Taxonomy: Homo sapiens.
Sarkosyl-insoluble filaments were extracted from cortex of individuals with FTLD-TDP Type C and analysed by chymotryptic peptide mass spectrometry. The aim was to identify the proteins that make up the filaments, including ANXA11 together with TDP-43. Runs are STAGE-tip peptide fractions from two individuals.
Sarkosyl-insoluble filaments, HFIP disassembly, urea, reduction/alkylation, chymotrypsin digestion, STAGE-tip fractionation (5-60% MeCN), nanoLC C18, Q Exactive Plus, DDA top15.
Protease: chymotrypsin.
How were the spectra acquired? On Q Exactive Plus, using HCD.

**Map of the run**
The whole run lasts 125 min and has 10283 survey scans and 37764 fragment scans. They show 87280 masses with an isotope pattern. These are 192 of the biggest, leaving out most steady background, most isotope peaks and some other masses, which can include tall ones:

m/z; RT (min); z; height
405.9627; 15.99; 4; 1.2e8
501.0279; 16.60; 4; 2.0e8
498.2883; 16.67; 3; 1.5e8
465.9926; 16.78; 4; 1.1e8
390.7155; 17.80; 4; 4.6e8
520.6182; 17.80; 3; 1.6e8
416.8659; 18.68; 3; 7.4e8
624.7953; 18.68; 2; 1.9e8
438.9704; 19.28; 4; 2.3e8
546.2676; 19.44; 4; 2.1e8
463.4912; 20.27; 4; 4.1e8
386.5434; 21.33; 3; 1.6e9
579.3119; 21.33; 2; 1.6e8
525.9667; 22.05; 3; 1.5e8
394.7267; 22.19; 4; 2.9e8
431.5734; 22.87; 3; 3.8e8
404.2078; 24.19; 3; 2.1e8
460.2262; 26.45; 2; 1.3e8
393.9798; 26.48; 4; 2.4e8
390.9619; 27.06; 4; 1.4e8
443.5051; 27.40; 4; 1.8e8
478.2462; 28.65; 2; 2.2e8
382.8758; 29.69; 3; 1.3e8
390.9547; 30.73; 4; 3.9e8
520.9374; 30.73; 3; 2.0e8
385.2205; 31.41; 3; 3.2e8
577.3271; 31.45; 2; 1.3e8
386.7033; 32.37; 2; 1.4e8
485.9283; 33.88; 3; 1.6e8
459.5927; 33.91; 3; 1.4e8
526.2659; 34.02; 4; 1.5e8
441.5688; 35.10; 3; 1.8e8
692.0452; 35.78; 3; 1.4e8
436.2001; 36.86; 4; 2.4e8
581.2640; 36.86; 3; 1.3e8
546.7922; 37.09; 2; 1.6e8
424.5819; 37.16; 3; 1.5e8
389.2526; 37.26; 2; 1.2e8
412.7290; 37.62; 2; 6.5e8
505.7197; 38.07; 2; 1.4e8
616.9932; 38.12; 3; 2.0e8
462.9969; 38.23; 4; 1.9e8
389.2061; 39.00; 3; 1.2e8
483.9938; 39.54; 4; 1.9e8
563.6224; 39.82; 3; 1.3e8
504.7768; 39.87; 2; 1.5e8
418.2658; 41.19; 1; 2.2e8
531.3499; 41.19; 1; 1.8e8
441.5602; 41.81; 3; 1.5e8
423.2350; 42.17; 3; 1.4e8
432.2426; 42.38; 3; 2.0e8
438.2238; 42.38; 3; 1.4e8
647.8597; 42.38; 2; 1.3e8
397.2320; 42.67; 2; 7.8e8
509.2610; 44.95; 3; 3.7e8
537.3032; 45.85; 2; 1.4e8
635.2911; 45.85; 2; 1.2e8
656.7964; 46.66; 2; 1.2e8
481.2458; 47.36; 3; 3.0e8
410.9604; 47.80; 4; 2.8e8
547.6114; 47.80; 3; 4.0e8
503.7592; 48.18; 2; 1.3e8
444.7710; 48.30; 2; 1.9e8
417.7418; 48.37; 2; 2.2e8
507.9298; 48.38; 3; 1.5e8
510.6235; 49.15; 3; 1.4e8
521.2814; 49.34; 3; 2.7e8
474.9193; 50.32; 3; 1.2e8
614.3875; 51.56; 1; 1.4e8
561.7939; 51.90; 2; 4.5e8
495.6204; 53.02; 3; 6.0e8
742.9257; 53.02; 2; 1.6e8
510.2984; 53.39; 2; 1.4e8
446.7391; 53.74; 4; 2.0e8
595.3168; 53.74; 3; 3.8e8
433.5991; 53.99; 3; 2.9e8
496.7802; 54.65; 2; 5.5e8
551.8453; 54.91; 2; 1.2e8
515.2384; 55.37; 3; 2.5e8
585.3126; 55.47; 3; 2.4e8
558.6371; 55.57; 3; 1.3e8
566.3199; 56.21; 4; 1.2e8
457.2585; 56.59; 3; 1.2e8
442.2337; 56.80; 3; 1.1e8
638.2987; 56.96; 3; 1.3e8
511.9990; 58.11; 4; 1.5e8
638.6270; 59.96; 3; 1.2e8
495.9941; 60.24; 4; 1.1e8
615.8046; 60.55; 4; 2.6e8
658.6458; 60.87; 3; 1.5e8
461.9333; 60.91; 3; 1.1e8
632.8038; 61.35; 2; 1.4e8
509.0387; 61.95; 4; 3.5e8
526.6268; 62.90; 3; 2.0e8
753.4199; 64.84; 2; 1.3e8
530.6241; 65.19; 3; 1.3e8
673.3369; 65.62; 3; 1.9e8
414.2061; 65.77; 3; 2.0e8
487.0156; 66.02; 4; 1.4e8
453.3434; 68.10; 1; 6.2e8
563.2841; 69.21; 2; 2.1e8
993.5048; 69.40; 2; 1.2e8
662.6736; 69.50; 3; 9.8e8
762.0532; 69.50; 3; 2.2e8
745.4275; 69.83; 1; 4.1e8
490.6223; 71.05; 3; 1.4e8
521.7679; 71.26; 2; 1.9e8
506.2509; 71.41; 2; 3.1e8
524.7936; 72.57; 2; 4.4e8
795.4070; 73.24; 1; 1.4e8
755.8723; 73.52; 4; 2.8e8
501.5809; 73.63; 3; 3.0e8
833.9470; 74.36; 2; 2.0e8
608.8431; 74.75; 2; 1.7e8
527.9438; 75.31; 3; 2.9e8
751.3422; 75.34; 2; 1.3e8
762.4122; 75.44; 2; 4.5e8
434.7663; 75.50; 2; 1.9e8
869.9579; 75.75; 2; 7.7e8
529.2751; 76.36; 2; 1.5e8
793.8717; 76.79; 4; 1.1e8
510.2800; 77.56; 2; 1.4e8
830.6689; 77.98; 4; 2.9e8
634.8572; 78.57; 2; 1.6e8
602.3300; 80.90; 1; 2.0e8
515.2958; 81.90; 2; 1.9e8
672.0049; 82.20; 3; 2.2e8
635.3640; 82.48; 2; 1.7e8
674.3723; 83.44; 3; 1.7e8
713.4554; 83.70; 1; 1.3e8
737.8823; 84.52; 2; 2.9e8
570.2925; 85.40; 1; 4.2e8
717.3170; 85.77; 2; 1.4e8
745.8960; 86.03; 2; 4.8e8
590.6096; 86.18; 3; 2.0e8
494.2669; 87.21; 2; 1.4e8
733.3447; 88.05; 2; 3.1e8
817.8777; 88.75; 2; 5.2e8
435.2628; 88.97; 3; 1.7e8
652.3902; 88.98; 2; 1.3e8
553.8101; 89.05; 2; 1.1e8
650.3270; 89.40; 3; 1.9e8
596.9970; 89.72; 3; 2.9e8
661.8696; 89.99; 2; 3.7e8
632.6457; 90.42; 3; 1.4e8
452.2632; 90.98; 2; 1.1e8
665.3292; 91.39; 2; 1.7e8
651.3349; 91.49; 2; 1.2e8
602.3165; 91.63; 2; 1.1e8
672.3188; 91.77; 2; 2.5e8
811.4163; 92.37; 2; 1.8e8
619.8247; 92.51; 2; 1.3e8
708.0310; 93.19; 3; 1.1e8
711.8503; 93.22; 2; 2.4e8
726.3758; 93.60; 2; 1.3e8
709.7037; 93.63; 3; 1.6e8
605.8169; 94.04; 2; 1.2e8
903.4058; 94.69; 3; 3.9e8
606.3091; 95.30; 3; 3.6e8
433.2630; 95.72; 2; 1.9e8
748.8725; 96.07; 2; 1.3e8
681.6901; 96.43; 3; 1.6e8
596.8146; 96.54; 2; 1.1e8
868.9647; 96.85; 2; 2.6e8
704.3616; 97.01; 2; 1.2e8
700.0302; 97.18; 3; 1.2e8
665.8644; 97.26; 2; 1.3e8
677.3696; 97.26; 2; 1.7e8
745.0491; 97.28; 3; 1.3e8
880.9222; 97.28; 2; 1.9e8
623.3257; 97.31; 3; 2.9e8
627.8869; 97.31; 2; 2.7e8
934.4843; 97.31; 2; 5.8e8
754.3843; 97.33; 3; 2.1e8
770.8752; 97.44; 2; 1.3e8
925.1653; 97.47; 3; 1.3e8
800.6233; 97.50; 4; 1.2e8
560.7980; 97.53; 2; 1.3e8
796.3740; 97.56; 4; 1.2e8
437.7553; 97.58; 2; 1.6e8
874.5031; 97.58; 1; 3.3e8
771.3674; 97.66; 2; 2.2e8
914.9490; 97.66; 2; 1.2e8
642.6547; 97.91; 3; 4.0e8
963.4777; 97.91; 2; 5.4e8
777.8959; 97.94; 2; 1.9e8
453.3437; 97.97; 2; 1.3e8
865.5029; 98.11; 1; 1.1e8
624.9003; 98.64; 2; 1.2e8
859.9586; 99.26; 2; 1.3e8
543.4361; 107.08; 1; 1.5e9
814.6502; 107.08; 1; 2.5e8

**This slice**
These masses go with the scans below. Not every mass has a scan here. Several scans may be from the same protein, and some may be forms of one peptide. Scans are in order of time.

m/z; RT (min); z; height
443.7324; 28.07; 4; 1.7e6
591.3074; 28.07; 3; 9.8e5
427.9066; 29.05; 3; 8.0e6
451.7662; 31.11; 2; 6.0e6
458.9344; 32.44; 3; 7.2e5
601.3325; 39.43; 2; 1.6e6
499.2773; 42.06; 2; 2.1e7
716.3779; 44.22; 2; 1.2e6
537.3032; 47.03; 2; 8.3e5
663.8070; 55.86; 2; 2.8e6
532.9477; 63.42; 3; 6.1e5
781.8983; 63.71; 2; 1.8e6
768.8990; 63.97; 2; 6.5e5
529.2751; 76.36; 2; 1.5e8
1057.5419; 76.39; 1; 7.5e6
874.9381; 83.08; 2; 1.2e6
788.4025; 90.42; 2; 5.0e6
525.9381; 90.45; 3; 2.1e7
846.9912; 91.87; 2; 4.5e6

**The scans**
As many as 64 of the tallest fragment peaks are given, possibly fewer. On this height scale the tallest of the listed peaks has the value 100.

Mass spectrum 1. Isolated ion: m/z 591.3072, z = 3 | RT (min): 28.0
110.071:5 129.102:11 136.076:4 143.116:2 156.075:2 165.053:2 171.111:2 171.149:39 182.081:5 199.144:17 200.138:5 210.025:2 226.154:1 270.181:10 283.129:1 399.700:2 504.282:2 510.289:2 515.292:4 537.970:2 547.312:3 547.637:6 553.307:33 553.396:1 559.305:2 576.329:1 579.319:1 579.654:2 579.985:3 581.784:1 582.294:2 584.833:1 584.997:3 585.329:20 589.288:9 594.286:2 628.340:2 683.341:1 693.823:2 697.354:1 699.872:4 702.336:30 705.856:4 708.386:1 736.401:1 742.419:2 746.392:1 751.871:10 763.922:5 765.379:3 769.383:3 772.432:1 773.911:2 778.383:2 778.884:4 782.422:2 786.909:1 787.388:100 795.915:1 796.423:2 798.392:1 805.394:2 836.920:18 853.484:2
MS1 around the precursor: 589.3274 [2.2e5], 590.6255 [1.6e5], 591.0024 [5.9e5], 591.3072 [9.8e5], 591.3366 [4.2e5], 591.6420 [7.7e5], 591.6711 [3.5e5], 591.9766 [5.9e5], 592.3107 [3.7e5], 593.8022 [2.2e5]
Putative IDs:
1) VVAVPEHRDRSAATTY (99%)
Source protein: Platelet-activating factor acetylhydrolase 2, cytoplasmic (PAFAH2, Q99487)
What each peak is:
182.081 → y1
283.129 → y2
769.383 → y7
589.288 → y10 2+
702.336 → y12 2+
751.871 → y13 2+
787.388 → y14 2+
836.920 → y15 2+
199.144 → b2
270.181 → b3
795.915 → b15 2+
693.823 → y12-NH3 2+
778.383 → y14-H2O 2+
786.909 → b15-H2O 2+
171.149 → a2
143.116 → int VA-CO
171.111 → int VA
110.071 → immonium H
136.076 → immonium Y
778.884 → y14-H2O 2+ isotope
796.423 → b15 2+ isotope

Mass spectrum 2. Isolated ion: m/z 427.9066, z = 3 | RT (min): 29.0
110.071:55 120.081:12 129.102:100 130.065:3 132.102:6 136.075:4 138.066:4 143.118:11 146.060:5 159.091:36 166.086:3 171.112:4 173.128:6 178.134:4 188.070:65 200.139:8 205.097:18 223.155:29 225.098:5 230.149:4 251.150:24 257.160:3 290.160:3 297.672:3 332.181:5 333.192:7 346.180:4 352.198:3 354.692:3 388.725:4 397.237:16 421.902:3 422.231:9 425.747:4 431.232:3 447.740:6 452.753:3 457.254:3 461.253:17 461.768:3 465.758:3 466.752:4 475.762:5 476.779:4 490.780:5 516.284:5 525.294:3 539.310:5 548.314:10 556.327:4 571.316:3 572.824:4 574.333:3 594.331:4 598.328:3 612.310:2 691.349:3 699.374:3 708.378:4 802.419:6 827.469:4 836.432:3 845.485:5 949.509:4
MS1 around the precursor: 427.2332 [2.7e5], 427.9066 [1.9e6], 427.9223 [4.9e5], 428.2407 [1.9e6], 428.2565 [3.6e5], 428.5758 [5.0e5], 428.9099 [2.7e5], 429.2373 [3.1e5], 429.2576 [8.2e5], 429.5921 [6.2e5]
Putative IDs:
1) HITKGGNIGAKW (99%)
Source protein: Peroxisomal multifunctional enzyme type 2 (HSD17B4, P51659)
What each peak is:
205.097 → y1
333.192 → y2
461.253 → y4
574.333 → y5
802.419 → y8
465.758 → y9 2+
516.284 → y10 2+
572.824 → y11 2+
251.150 → b2
352.198 → b3
594.331 → b6
297.672 → b6 2+
708.378 → b7
354.692 → b7 2+
949.509 → b10
539.310 → b11 2+
691.349 → b7-NH3
346.180 → b7-NH3 2+
431.232 → b9-NH3 2+
466.752 → b10-NH3 2+
223.155 → a2
421.902 → precursor-H2O 3+
422.231 → precursor-NH3 3+
143.118 → int IG-CO
171.112 → int IG
200.139 → int AK
230.149 → int TK
257.160 → int GAK
110.071 → immonium H
159.091 → immonium W

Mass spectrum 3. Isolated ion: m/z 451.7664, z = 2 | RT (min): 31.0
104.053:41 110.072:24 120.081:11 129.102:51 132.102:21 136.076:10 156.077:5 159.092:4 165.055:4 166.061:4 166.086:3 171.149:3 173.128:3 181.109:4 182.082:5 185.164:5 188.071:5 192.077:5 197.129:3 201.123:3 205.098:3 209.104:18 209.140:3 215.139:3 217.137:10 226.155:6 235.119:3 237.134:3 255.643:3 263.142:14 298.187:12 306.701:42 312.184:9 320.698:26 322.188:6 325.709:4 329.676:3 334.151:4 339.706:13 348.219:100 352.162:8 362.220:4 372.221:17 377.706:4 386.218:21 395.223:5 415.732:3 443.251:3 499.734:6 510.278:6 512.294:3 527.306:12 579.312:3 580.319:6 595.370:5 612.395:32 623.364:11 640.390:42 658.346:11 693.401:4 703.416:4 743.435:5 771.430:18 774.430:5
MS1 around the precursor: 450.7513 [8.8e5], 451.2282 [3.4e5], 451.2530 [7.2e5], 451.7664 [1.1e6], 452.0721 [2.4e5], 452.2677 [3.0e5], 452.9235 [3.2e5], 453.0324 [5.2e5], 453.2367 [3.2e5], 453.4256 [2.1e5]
Putative IDs:
1) KARGNIML (95%)
Source protein: Peroxisomal multifunctional enzyme type 2 (HSD17B4, P51659)
What each peak is:
132.102 → y1
263.142 → y2
774.430 → y7
527.306 → b5
640.390 → b6
320.698 → b6 2+
771.430 → b7
386.218 → b7 2+
510.278 → b5-NH3
255.643 → b5-NH3 2+
623.364 → b6-NH3
312.184 → b6-NH3 2+
377.706 → b7-NH3 2+
612.395 → a6
743.435 → a7
443.251 → precursor-NH3 2+
104.053 → immonium M

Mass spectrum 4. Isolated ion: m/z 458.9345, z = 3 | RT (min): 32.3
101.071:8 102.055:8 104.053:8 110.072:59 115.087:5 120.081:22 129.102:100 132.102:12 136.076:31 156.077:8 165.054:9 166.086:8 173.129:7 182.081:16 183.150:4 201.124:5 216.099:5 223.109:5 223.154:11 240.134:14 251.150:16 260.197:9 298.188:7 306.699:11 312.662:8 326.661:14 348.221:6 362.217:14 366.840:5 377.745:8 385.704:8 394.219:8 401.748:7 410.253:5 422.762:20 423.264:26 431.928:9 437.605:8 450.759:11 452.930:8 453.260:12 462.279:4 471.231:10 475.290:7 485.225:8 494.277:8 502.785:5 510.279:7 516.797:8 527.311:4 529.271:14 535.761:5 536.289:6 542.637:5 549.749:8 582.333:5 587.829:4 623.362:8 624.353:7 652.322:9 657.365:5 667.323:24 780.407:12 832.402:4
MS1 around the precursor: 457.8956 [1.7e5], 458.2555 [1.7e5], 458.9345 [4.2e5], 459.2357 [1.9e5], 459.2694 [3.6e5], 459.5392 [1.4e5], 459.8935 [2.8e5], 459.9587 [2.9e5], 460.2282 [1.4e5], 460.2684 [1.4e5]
Putative IDs:
1) KARGNIM[Oxidation]LSQKL (90%)
Source protein: Peroxisomal multifunctional enzyme type 2 (HSD17B4, P51659)
What each peak is:
132.102 → y1
260.197 → y2
475.290 → y4
510.279 → y9 2+
527.311 → b5
394.219 → b7 2+
450.759 → b8 2+
494.277 → b9 2+
623.362 → b6-NH3
385.704 → b7-NH3 2+
437.605 → precursor-CH4SO 3+
452.930 → precursor-H2O 3+
453.260 → precursor-NH3 3+
101.071 → immonium Q
104.053 → immonium M

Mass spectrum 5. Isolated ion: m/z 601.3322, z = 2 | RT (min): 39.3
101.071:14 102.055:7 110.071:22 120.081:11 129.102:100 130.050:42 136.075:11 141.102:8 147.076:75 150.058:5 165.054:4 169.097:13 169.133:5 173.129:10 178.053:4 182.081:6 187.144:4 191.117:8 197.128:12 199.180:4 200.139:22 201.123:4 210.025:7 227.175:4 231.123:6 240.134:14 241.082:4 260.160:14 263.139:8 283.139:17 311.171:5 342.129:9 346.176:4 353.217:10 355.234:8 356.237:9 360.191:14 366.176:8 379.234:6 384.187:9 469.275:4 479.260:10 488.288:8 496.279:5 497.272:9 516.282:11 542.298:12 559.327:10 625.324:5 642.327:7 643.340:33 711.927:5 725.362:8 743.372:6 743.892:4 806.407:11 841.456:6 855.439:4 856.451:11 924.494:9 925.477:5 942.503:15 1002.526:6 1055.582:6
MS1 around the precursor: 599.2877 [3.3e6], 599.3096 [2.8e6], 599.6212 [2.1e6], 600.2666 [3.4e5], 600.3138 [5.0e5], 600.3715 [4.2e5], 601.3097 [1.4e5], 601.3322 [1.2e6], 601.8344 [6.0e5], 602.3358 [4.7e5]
Putative IDs:
1) AKPVYPGQTLQ (95%)
Source protein: Peroxisomal multifunctional enzyme type 2 (HSD17B4, P51659)
What each peak is:
147.076 → y1
260.160 → y2
643.340 → y6
806.407 → y7
1002.526 → y9
200.139 → b2
559.327 → b5
841.456 → b8
942.503 → b9
1055.582 → b10
130.050 → y1-NH3
625.324 → y6-H2O
379.234 → b4-NH3
542.298 → b5-NH3
924.494 → b9-H2O
925.477 → b9-NH3
283.139 → int PGQ
360.191 → int PVY
384.187 → int PGQT
488.288 → int KPVY
497.272 → int PGQTL
642.327 → int PVYPGQ
101.071 → immonium Q
136.075 → immonium Y

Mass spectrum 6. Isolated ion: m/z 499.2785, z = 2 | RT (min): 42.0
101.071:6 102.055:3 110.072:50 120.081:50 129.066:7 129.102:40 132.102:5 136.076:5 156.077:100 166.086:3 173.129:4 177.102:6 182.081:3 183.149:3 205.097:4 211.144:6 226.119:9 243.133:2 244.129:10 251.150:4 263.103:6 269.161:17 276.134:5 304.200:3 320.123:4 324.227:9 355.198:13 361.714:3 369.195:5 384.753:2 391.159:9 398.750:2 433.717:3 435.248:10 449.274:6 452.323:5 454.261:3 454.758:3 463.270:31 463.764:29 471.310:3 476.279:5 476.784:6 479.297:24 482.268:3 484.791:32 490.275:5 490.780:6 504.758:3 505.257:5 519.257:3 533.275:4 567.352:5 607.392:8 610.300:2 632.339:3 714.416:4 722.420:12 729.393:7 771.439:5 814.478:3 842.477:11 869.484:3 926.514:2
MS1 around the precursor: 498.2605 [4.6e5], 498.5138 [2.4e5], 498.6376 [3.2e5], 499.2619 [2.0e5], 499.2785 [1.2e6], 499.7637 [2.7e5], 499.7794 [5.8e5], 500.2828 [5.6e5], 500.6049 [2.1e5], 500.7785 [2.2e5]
Putative IDs:
1) AGFDKPILH (99%)
Source protein: Peroxisomal multifunctional enzyme type 2 (HSD17B4, P51659)
What each peak is:
156.077 → y1
269.161 → y2
479.297 → y4
607.392 → y5
304.200 → y5 2+
722.420 → y6
361.714 → y6 2+
869.484 → y7
435.248 → y7 2+
926.514 → y8
129.066 → b2
276.134 → b3
391.159 → b4
519.257 → b5
729.393 → b7
842.477 → b8
251.150 → y2-H2O
454.758 → y8-H2O 2+
101.071 → a2
814.478 → a8
490.275 → precursor-H2O 2+
177.102 → int GF-CO
183.149 → int PI-CO
205.097 → int GF
211.144 → int PI
244.129 → int DK
263.103 → int FD
320.123 → int GFD
324.227 → int PIL
452.323 → int KPIL
110.072 → immonium H
120.081 → immonium F
490.780 → precursor-H2O 2+ isotope

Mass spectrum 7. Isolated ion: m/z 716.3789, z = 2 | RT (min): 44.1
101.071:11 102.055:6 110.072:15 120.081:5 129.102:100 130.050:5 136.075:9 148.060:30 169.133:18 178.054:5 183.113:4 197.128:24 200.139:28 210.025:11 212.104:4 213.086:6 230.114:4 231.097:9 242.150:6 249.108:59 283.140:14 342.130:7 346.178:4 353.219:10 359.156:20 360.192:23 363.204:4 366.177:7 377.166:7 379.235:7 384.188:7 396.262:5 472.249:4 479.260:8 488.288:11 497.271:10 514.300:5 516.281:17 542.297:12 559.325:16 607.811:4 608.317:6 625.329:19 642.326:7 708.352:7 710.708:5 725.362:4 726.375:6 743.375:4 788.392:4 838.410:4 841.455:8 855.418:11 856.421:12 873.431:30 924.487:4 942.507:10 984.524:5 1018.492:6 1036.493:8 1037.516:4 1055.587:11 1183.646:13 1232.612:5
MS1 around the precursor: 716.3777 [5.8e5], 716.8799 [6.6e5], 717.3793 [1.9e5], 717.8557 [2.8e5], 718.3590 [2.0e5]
Against scan 5, the neutral mass is about 230.09 Da heavier. Shared peaks include that scan's b2, b5, b8, b9 and b10. Moved by the same mass: scan 5's y1 to 377.166 (y3 here), y6 to 873.431 (y8 here), y7 to 1036.493 (y9 here), y9 to 1232.612 (y11 here).
Putative IDs:
1) AKPVYPGQTLQTE (99%)
Source protein: Peroxisomal multifunctional enzyme type 2 (HSD17B4, P51659)
What each peak is:
148.060 → y1
249.108 → y2
377.166 → y3
873.431 → y8
1036.493 → y9
1232.612 → y11
200.139 → b2
396.262 → b4
559.325 → b5
841.455 → b8
942.507 → b9
1055.587 → b10
1183.646 → b11
130.050 → y1-H2O
231.097 → y2-H2O
359.156 → y3-H2O
855.418 → y8-H2O
1018.492 → y9-H2O
183.113 → b2-NH3
379.235 → b4-NH3
542.297 → b5-NH3
924.487 → b9-H2O
169.133 → int PV-CO
197.128 → int PV
212.104 → int QT-H2O
230.114 → int QT
242.150 → int LQ
283.140 → int PGQ
360.192 → int PVY
384.188 → int PGQT
488.288 → int KPVY
497.271 → int PGQTL
625.329 → int PGQTLQ
642.326 → int PVYPGQ
101.071 → immonium Q
102.055 → immonium E
136.075 → immonium Y
856.421 → y8-H2O isotope

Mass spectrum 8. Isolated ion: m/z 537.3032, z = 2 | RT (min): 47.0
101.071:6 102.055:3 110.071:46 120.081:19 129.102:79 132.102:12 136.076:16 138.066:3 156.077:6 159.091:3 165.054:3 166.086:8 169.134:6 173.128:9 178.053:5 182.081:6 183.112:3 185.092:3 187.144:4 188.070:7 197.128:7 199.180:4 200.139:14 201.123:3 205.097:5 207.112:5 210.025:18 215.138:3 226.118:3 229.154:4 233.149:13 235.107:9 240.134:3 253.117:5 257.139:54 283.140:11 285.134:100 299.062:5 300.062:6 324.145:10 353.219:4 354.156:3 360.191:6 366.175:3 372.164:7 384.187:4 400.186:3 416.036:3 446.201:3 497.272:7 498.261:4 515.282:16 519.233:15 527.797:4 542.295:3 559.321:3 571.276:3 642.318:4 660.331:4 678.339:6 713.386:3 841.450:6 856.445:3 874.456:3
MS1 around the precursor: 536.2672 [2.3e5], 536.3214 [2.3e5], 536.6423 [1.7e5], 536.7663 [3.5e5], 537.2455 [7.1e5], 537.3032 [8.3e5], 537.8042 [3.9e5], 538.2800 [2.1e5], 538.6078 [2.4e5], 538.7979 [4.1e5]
Against scan 5, this peptide measures about 128.06 Da lighter. Shared peaks include scan 5's b2, b5 and b8. Moved by the same mass: that scan's y2 to 132.102 (y1 here), y6 to 515.282 (y5 here), y7 to 678.339 (y6 here), y9 to 874.456 (y8 here).
Putative IDs:
1) AKPVYPGQTL (99%)
Source protein: Peroxisomal multifunctional enzyme type 2 (HSD17B4, P51659)
What each peak is:
132.102 → y1
233.149 → y2
515.282 → y5
678.339 → y6
874.456 → y8
200.139 → b2
559.321 → b5
713.386 → b7
841.450 → b8
215.138 → y2-H2O
497.272 → y5-H2O
498.261 → y5-NH3
660.331 → y6-H2O
856.445 → y8-H2O
183.112 → b2-NH3
542.295 → b5-NH3
101.071 → immonium Q
136.076 → immonium Y

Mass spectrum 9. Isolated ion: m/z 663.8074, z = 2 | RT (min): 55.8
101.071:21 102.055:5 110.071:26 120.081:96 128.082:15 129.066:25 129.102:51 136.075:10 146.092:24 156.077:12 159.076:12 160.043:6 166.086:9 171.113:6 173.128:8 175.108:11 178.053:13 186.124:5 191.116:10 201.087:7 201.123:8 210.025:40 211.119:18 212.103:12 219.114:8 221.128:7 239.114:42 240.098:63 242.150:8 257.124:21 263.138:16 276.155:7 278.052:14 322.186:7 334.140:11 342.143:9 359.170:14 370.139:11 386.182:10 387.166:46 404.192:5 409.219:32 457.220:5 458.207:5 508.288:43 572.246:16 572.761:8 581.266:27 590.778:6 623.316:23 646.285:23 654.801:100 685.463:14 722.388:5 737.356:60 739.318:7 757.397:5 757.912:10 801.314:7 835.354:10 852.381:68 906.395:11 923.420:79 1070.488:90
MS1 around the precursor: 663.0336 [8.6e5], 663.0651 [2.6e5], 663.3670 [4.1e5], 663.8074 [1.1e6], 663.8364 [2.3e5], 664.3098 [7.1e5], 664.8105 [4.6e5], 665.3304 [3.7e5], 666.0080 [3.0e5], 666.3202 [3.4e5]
Putative IDs:
1) QQFADNDVSRF (99%)
Source protein: Peroxisomal multifunctional enzyme type 2 (HSD17B4, P51659)
What each peak is:
166.086 → y1
322.186 → y2
409.219 → y3
508.288 → y4
623.316 → y5
737.356 → y6
852.381 → y7
923.420 → y8
1070.488 → y9
257.124 → b2
404.192 → b3
581.266 → b10 2+
835.354 → y7-NH3
906.395 → y8-NH3
590.778 → y10-H2O 2+
239.114 → b2-H2O
240.098 → b2-NH3
386.182 → b3-H2O
387.166 → b3-NH3
457.220 → b4-H2O
458.207 → b4-NH3
572.246 → b5-H2O
801.314 → b7-H2O
101.071 → a1
654.801 → precursor-H2O 2+
191.116 → int FA-CO
219.114 → int FA
334.140 → int FAD
120.081 → immonium F

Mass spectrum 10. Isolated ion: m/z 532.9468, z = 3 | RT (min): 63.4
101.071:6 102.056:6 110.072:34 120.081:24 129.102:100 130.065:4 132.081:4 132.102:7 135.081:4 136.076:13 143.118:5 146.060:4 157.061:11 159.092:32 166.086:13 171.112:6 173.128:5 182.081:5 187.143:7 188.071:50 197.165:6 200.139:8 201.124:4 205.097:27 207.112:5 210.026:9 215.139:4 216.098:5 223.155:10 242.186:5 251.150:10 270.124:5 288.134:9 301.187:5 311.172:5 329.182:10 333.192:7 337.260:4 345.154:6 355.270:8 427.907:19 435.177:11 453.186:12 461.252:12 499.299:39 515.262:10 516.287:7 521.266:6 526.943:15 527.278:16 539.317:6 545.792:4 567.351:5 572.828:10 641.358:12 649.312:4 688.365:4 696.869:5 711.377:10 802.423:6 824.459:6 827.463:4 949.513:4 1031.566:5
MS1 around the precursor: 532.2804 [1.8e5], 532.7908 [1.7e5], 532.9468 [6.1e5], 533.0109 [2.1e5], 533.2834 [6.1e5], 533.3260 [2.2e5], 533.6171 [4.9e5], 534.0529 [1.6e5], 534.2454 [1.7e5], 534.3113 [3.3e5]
Against scan 2, the neutral mass is about 315.12 Da heavier. Recurring here: that scan's y1, y2, y4, y8, y10 2+ and y11 2+. Shifted by that mass, divided by the ion's charge: that scan's b11 2+ to 696.869 (b13 2+ here).
Putative IDs:
1) EWHITKGGNIGAKW (99%)
Source protein: Peroxisomal multifunctional enzyme type 2 (HSD17B4, P51659)
What each peak is:
205.097 → y1
333.192 → y2
461.252 → y4
802.423 → y8
1031.566 → y10
516.287 → y10 2+
572.828 → y11 2+
641.358 → y12 2+
427.907 → y12 3+
453.186 → b3
696.869 → b13 2+
435.177 → b3-H2O
649.312 → b5-H2O
102.056 → a1
288.134 → a2
526.943 → precursor-H2O 3+
527.278 → precursor-NH3 3+
110.072 → immonium H
159.092 → immonium W
Likely also present: KLIPDPRNL/2 at m/z 533.33, with y1 132.102, b2 242.186, b3 355.270, y4 499.299, b5 567.351, y6 711.377, y7 824.459

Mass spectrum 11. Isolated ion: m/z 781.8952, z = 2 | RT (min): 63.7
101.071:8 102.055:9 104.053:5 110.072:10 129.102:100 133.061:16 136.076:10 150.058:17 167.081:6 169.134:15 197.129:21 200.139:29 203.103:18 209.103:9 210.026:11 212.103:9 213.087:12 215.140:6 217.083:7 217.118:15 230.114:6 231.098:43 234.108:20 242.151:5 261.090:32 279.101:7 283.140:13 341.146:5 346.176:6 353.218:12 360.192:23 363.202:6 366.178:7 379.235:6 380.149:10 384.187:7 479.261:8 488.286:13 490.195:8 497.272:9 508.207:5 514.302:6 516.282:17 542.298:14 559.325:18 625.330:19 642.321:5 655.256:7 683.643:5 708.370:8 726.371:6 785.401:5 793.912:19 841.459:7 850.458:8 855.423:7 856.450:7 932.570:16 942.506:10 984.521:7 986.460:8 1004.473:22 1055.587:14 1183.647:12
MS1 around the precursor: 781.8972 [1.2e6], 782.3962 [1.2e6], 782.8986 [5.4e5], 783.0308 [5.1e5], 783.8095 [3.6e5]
Against scan 7, this peptide measures about 131.03 Da heavier. Recurring here: that scan's b2, b5, b8, b9, b10 and b11. Shifted by that mass: that scan's y1 to 279.101 (y2 here), y2 to 380.149 (y3 here), y3 to 508.207 (y4 here), y8 to 1004.473 (y9 here).
Putative IDs:
1) AKPVYPGQTLQTEM (99%)
Source protein: Peroxisomal multifunctional enzyme type 2 (HSD17B4, P51659)
What each peak is:
150.058 → y1
279.101 → y2
380.149 → y3
508.207 → y4
1004.473 → y9
200.139 → b2
559.325 → b5
841.459 → b8
942.506 → b9
1055.587 → b10
1183.647 → b11
261.090 → y2-H2O
490.195 → y4-H2O
986.460 → y9-H2O
379.235 → b4-NH3
542.298 → b5-NH3
283.140 → int PGQ
360.192 → int PVY
384.187 → int PGQT
488.286 → int KPVY
497.272 → int PGQTL
625.330 → int PGQTLQ
642.321 → int PVYPGQ
101.071 → immonium Q
102.055 → immonium E
104.053 → immonium M
136.076 → immonium Y

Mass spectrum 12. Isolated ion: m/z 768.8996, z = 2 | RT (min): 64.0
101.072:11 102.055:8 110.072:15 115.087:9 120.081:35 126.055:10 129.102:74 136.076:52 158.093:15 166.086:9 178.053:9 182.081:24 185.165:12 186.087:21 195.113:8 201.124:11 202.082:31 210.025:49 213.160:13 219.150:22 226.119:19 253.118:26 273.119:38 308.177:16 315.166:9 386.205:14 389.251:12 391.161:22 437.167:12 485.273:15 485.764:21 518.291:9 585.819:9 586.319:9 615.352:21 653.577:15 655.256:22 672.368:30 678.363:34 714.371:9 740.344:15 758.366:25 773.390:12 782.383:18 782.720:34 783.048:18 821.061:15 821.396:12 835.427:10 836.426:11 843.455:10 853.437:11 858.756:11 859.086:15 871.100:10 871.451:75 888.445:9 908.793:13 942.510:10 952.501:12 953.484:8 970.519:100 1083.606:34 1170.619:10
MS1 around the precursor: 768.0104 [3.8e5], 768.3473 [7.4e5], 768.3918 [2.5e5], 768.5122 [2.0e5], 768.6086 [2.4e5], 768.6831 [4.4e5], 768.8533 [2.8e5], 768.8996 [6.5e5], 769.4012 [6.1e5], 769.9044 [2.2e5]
Putative IDs:
1) KVQETGDIVISNAY (99%)
Source protein: Peroxisomal multifunctional enzyme type 2 (HSD17B4, P51659)
What each peak is:
182.081 → y1
253.118 → y2
485.273 → b4
586.319 → b5
758.366 → b7
871.451 → b8
970.519 → b9
485.764 → b9 2+
1083.606 → b10
585.819 → b11 2+
678.363 → b13 2+
437.167 → y4-NH3
853.437 → b8-H2O
952.501 → b9-H2O
953.484 → b9-NH3
843.455 → a8
273.119 → int SNA
315.166 → int ISN
386.205 → int ISNA
101.072 → immonium Q
102.055 → immonium E
136.076 → immonium Y

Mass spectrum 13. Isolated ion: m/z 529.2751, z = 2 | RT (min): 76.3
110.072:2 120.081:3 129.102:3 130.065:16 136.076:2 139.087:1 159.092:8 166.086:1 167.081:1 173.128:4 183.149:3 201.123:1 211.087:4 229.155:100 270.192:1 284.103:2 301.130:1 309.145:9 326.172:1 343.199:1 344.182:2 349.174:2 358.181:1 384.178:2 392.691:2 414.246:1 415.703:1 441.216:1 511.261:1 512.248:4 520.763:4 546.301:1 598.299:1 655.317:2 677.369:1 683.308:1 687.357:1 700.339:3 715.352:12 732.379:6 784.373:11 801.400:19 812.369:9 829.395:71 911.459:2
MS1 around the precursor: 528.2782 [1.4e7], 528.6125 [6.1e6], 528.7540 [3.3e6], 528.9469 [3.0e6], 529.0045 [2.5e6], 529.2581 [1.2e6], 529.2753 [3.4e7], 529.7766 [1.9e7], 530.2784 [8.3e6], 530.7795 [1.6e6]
Putative IDs:
1) RLSGDWNPL (99%)
Source protein: Peroxisomal multifunctional enzyme type 2 (HSD17B4, P51659)
What each peak is:
229.155 → y2
343.199 → y3
270.192 → b2
414.246 → b4
715.352 → b6
358.181 → b6 2+
829.395 → b7
326.172 → y3-NH3
683.308 → y6-H2O
511.261 → b5-H2O
512.248 → b5-NH3
349.174 → b6-H2O 2+
812.369 → b7-NH3
687.357 → a6
801.400 → a7
520.763 → precursor-NH3 2+
173.128 → int LS-CO
201.123 → int LS
301.130 → int WN
159.092 → immonium W

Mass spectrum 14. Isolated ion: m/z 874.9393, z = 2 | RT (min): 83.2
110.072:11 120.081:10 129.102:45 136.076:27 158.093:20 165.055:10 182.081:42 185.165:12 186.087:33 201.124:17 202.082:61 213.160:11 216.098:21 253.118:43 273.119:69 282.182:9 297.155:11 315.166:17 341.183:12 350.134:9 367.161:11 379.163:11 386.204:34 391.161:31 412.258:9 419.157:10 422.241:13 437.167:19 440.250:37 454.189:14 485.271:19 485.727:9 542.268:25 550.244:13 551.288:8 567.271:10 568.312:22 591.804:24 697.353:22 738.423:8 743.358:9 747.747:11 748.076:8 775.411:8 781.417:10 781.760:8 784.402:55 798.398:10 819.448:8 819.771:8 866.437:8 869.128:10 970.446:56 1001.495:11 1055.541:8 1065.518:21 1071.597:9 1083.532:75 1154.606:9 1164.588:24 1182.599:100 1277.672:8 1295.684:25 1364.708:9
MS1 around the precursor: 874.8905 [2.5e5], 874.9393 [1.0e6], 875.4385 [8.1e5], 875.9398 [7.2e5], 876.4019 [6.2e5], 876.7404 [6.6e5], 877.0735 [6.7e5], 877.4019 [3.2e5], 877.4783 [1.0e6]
Relative to scan 12, this peptide measures about 212.08 Da heavier. The peaks in common include that scan's y1 and y2. Moved by the same mass: that scan's b4 to 697.353 (b6 here), b5 to 798.398 (b7 here), b7 to 970.446 (b9 here), b8 to 1083.532 (b10 here), b9 to 1182.599 (b11 here).
Putative IDs:
1) [Gln->pyro-Glu]-QTKVQETGDIVISNAY (99%)
Source protein: Peroxisomal multifunctional enzyme type 2 (HSD17B4, P51659)
What each peak is:
182.081 → y1
253.118 → y2
367.161 → y3
454.189 → y4
341.183 → b3
440.250 → b4
568.312 → b5
697.353 → b6
798.398 → b7
970.446 → b9
485.727 → b9 2+
1083.532 → b10
542.268 → b10 2+
1182.599 → b11
591.804 → b11 2+
1295.684 → b12
784.402 → b15 2+
350.134 → y3-NH3
437.167 → y4-NH3
422.241 → b4-H2O
551.288 → b5-NH3
1065.518 → b10-H2O
1164.588 → b11-H2O
1277.672 → b12-H2O
1364.708 → b13-H2O
412.258 → a4
1055.541 → a10
1154.606 → a11
158.093 → int NA-CO
185.165 → int IV-CO
186.087 → int NA
201.124 → int IS
202.082 → int SN
213.160 → int IV
273.119 → int SNA
297.155 → int ISN-H2O
315.166 → int ISN
386.204 → int ISNA
485.271 → int KVQE
136.076 → immonium Y

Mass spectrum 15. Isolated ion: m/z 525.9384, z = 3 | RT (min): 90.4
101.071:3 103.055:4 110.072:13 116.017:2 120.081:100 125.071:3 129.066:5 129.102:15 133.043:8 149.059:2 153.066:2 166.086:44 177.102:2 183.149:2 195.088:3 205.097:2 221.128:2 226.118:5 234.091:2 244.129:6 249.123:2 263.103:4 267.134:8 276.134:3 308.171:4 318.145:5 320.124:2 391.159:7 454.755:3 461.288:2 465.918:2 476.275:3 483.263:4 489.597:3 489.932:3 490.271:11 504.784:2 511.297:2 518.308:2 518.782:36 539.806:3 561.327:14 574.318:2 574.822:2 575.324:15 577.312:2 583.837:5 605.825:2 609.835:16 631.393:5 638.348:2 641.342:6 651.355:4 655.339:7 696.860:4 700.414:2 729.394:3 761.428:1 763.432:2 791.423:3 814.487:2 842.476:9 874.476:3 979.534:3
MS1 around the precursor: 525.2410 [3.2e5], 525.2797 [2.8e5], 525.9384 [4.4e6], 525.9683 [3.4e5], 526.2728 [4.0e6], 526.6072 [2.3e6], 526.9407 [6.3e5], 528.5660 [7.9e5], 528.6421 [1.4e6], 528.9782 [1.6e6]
Against scan 6, this peptide measures about 578.25 Da heavier. The peaks in common include scan 6's b2, b3, b4, b7 and b8.
Putative IDs:
1) AGFDKPILHGLC[Carbamidomethyl]TF (99%)
Source protein: Peroxisomal multifunctional enzyme type 2 (HSD17B4, P51659)
What each peak is:
166.086 → y1
267.134 → y2
129.066 → b2
276.134 → b3
391.159 → b4
729.394 → b7
842.476 → b8
979.534 → b9
490.271 → b9 2+
518.782 → b10 2+
575.324 → b11 2+
655.339 → b12 2+
249.123 → y2-H2O
696.860 → b13-H2O 2+
101.071 → a2
814.487 → a8
177.102 → int GF-CO
195.088 → int HG
205.097 → int GF
244.129 → int DK
263.103 → int FD
308.171 → int LHG
320.124 → int GFD
461.288 → int PILH
518.308 → int PILHG
631.393 → int PILHGL
110.072 → immonium H
120.081 → immonium F
133.043 → immonium C(cam)

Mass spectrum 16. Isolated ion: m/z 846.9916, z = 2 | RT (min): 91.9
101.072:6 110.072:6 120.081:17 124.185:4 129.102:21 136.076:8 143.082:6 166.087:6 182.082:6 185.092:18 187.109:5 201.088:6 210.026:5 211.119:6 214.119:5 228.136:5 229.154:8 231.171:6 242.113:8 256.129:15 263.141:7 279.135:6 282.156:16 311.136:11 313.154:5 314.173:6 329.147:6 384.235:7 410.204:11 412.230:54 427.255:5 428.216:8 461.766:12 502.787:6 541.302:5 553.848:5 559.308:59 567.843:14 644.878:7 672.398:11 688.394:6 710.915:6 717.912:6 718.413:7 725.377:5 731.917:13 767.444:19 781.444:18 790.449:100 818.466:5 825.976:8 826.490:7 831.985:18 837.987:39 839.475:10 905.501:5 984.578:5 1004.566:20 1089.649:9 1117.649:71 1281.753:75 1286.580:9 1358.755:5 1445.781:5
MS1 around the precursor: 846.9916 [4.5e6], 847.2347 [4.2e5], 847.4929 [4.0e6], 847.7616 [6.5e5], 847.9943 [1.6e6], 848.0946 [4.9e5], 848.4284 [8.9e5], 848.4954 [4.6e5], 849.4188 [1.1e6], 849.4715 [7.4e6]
Putative IDs:
1) [Acetyl]-AAARPSLGRVLPGSSVL (99%)
Source protein: Isochorismatase domain-containing protein 2 (ISOC2, Q96AB3)
What each peak is:
231.171 → y2
559.308 → y6
672.398 → y7
984.578 → y10
1281.753 → y13
185.092 → b2
256.129 → b3
412.230 → b4
461.766 → b9 2+
567.843 → b11 2+
644.878 → b13 2+
688.394 → b14 2+
781.444 → b16 2+
541.302 → y6-H2O
710.915 → y14-NH3 2+
905.501 → b9-NH3
1004.566 → b10-NH3
502.787 → b10-NH3 2+
1117.649 → b11-NH3
1358.755 → b14-NH3
1445.781 → b15-NH3
228.136 → a3
384.235 → a4
837.987 → precursor-H2O 2+
143.082 → int AA
187.109 → int SV
242.113 → int PGS
329.147 → int PGSS
428.216 → int PGSSV

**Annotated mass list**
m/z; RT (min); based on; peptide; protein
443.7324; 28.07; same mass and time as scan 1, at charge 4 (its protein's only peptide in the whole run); VVAVPEHRDRSAATTY; PAFAH2 (rests on one peptide)
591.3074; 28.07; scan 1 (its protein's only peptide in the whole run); VVAVPEHRDRSAATTY; PAFAH2 (rests on one peptide)
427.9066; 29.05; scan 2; HITKGGNIGAKW; HSD17B4
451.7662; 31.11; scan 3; KARGNIML; HSD17B4
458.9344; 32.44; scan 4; KARGNIM[Oxidation]LSQKL; HSD17B4
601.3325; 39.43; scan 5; AKPVYPGQTLQ; HSD17B4
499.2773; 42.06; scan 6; AGFDKPILH; HSD17B4
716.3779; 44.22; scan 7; AKPVYPGQTLQTE; HSD17B4
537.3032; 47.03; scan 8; AKPVYPGQTL; HSD17B4
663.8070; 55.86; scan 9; QQFADNDVSRF; HSD17B4
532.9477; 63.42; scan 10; EWHITKGGNIGAKW; HSD17B4
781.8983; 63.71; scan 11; AKPVYPGQTLQTEM; HSD17B4
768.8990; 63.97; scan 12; KVQETGDIVISNAY; HSD17B4
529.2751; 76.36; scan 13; RLSGDWNPL; HSD17B4
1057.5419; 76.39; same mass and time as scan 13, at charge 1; RLSGDWNPL; HSD17B4
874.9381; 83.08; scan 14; [Gln->pyro-Glu]-QTKVQETGDIVISNAY; HSD17B4
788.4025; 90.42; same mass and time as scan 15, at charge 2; AGFDKPILHGLC[Carbamidomethyl]TF; HSD17B4
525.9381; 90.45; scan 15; AGFDKPILHGLC[Carbamidomethyl]TF; HSD17B4
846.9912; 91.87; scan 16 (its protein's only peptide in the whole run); [Acetyl]-AAARPSLGRVLPGSSVL; ISOC2 (rests on one peptide)

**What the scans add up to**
- Scans 2, 3, 4, 5, 6, 7, 8, 9, 10, 11, 12, 13, 14 and 15: 14 peptides of Peroxisomal multifunctional enzyme type 2 (HSD17B4, P51659). These scans cover residues 506-514, 524-537, 546-556, 564-577, 587-602, 651-664 and 715-726 of its 736 residues.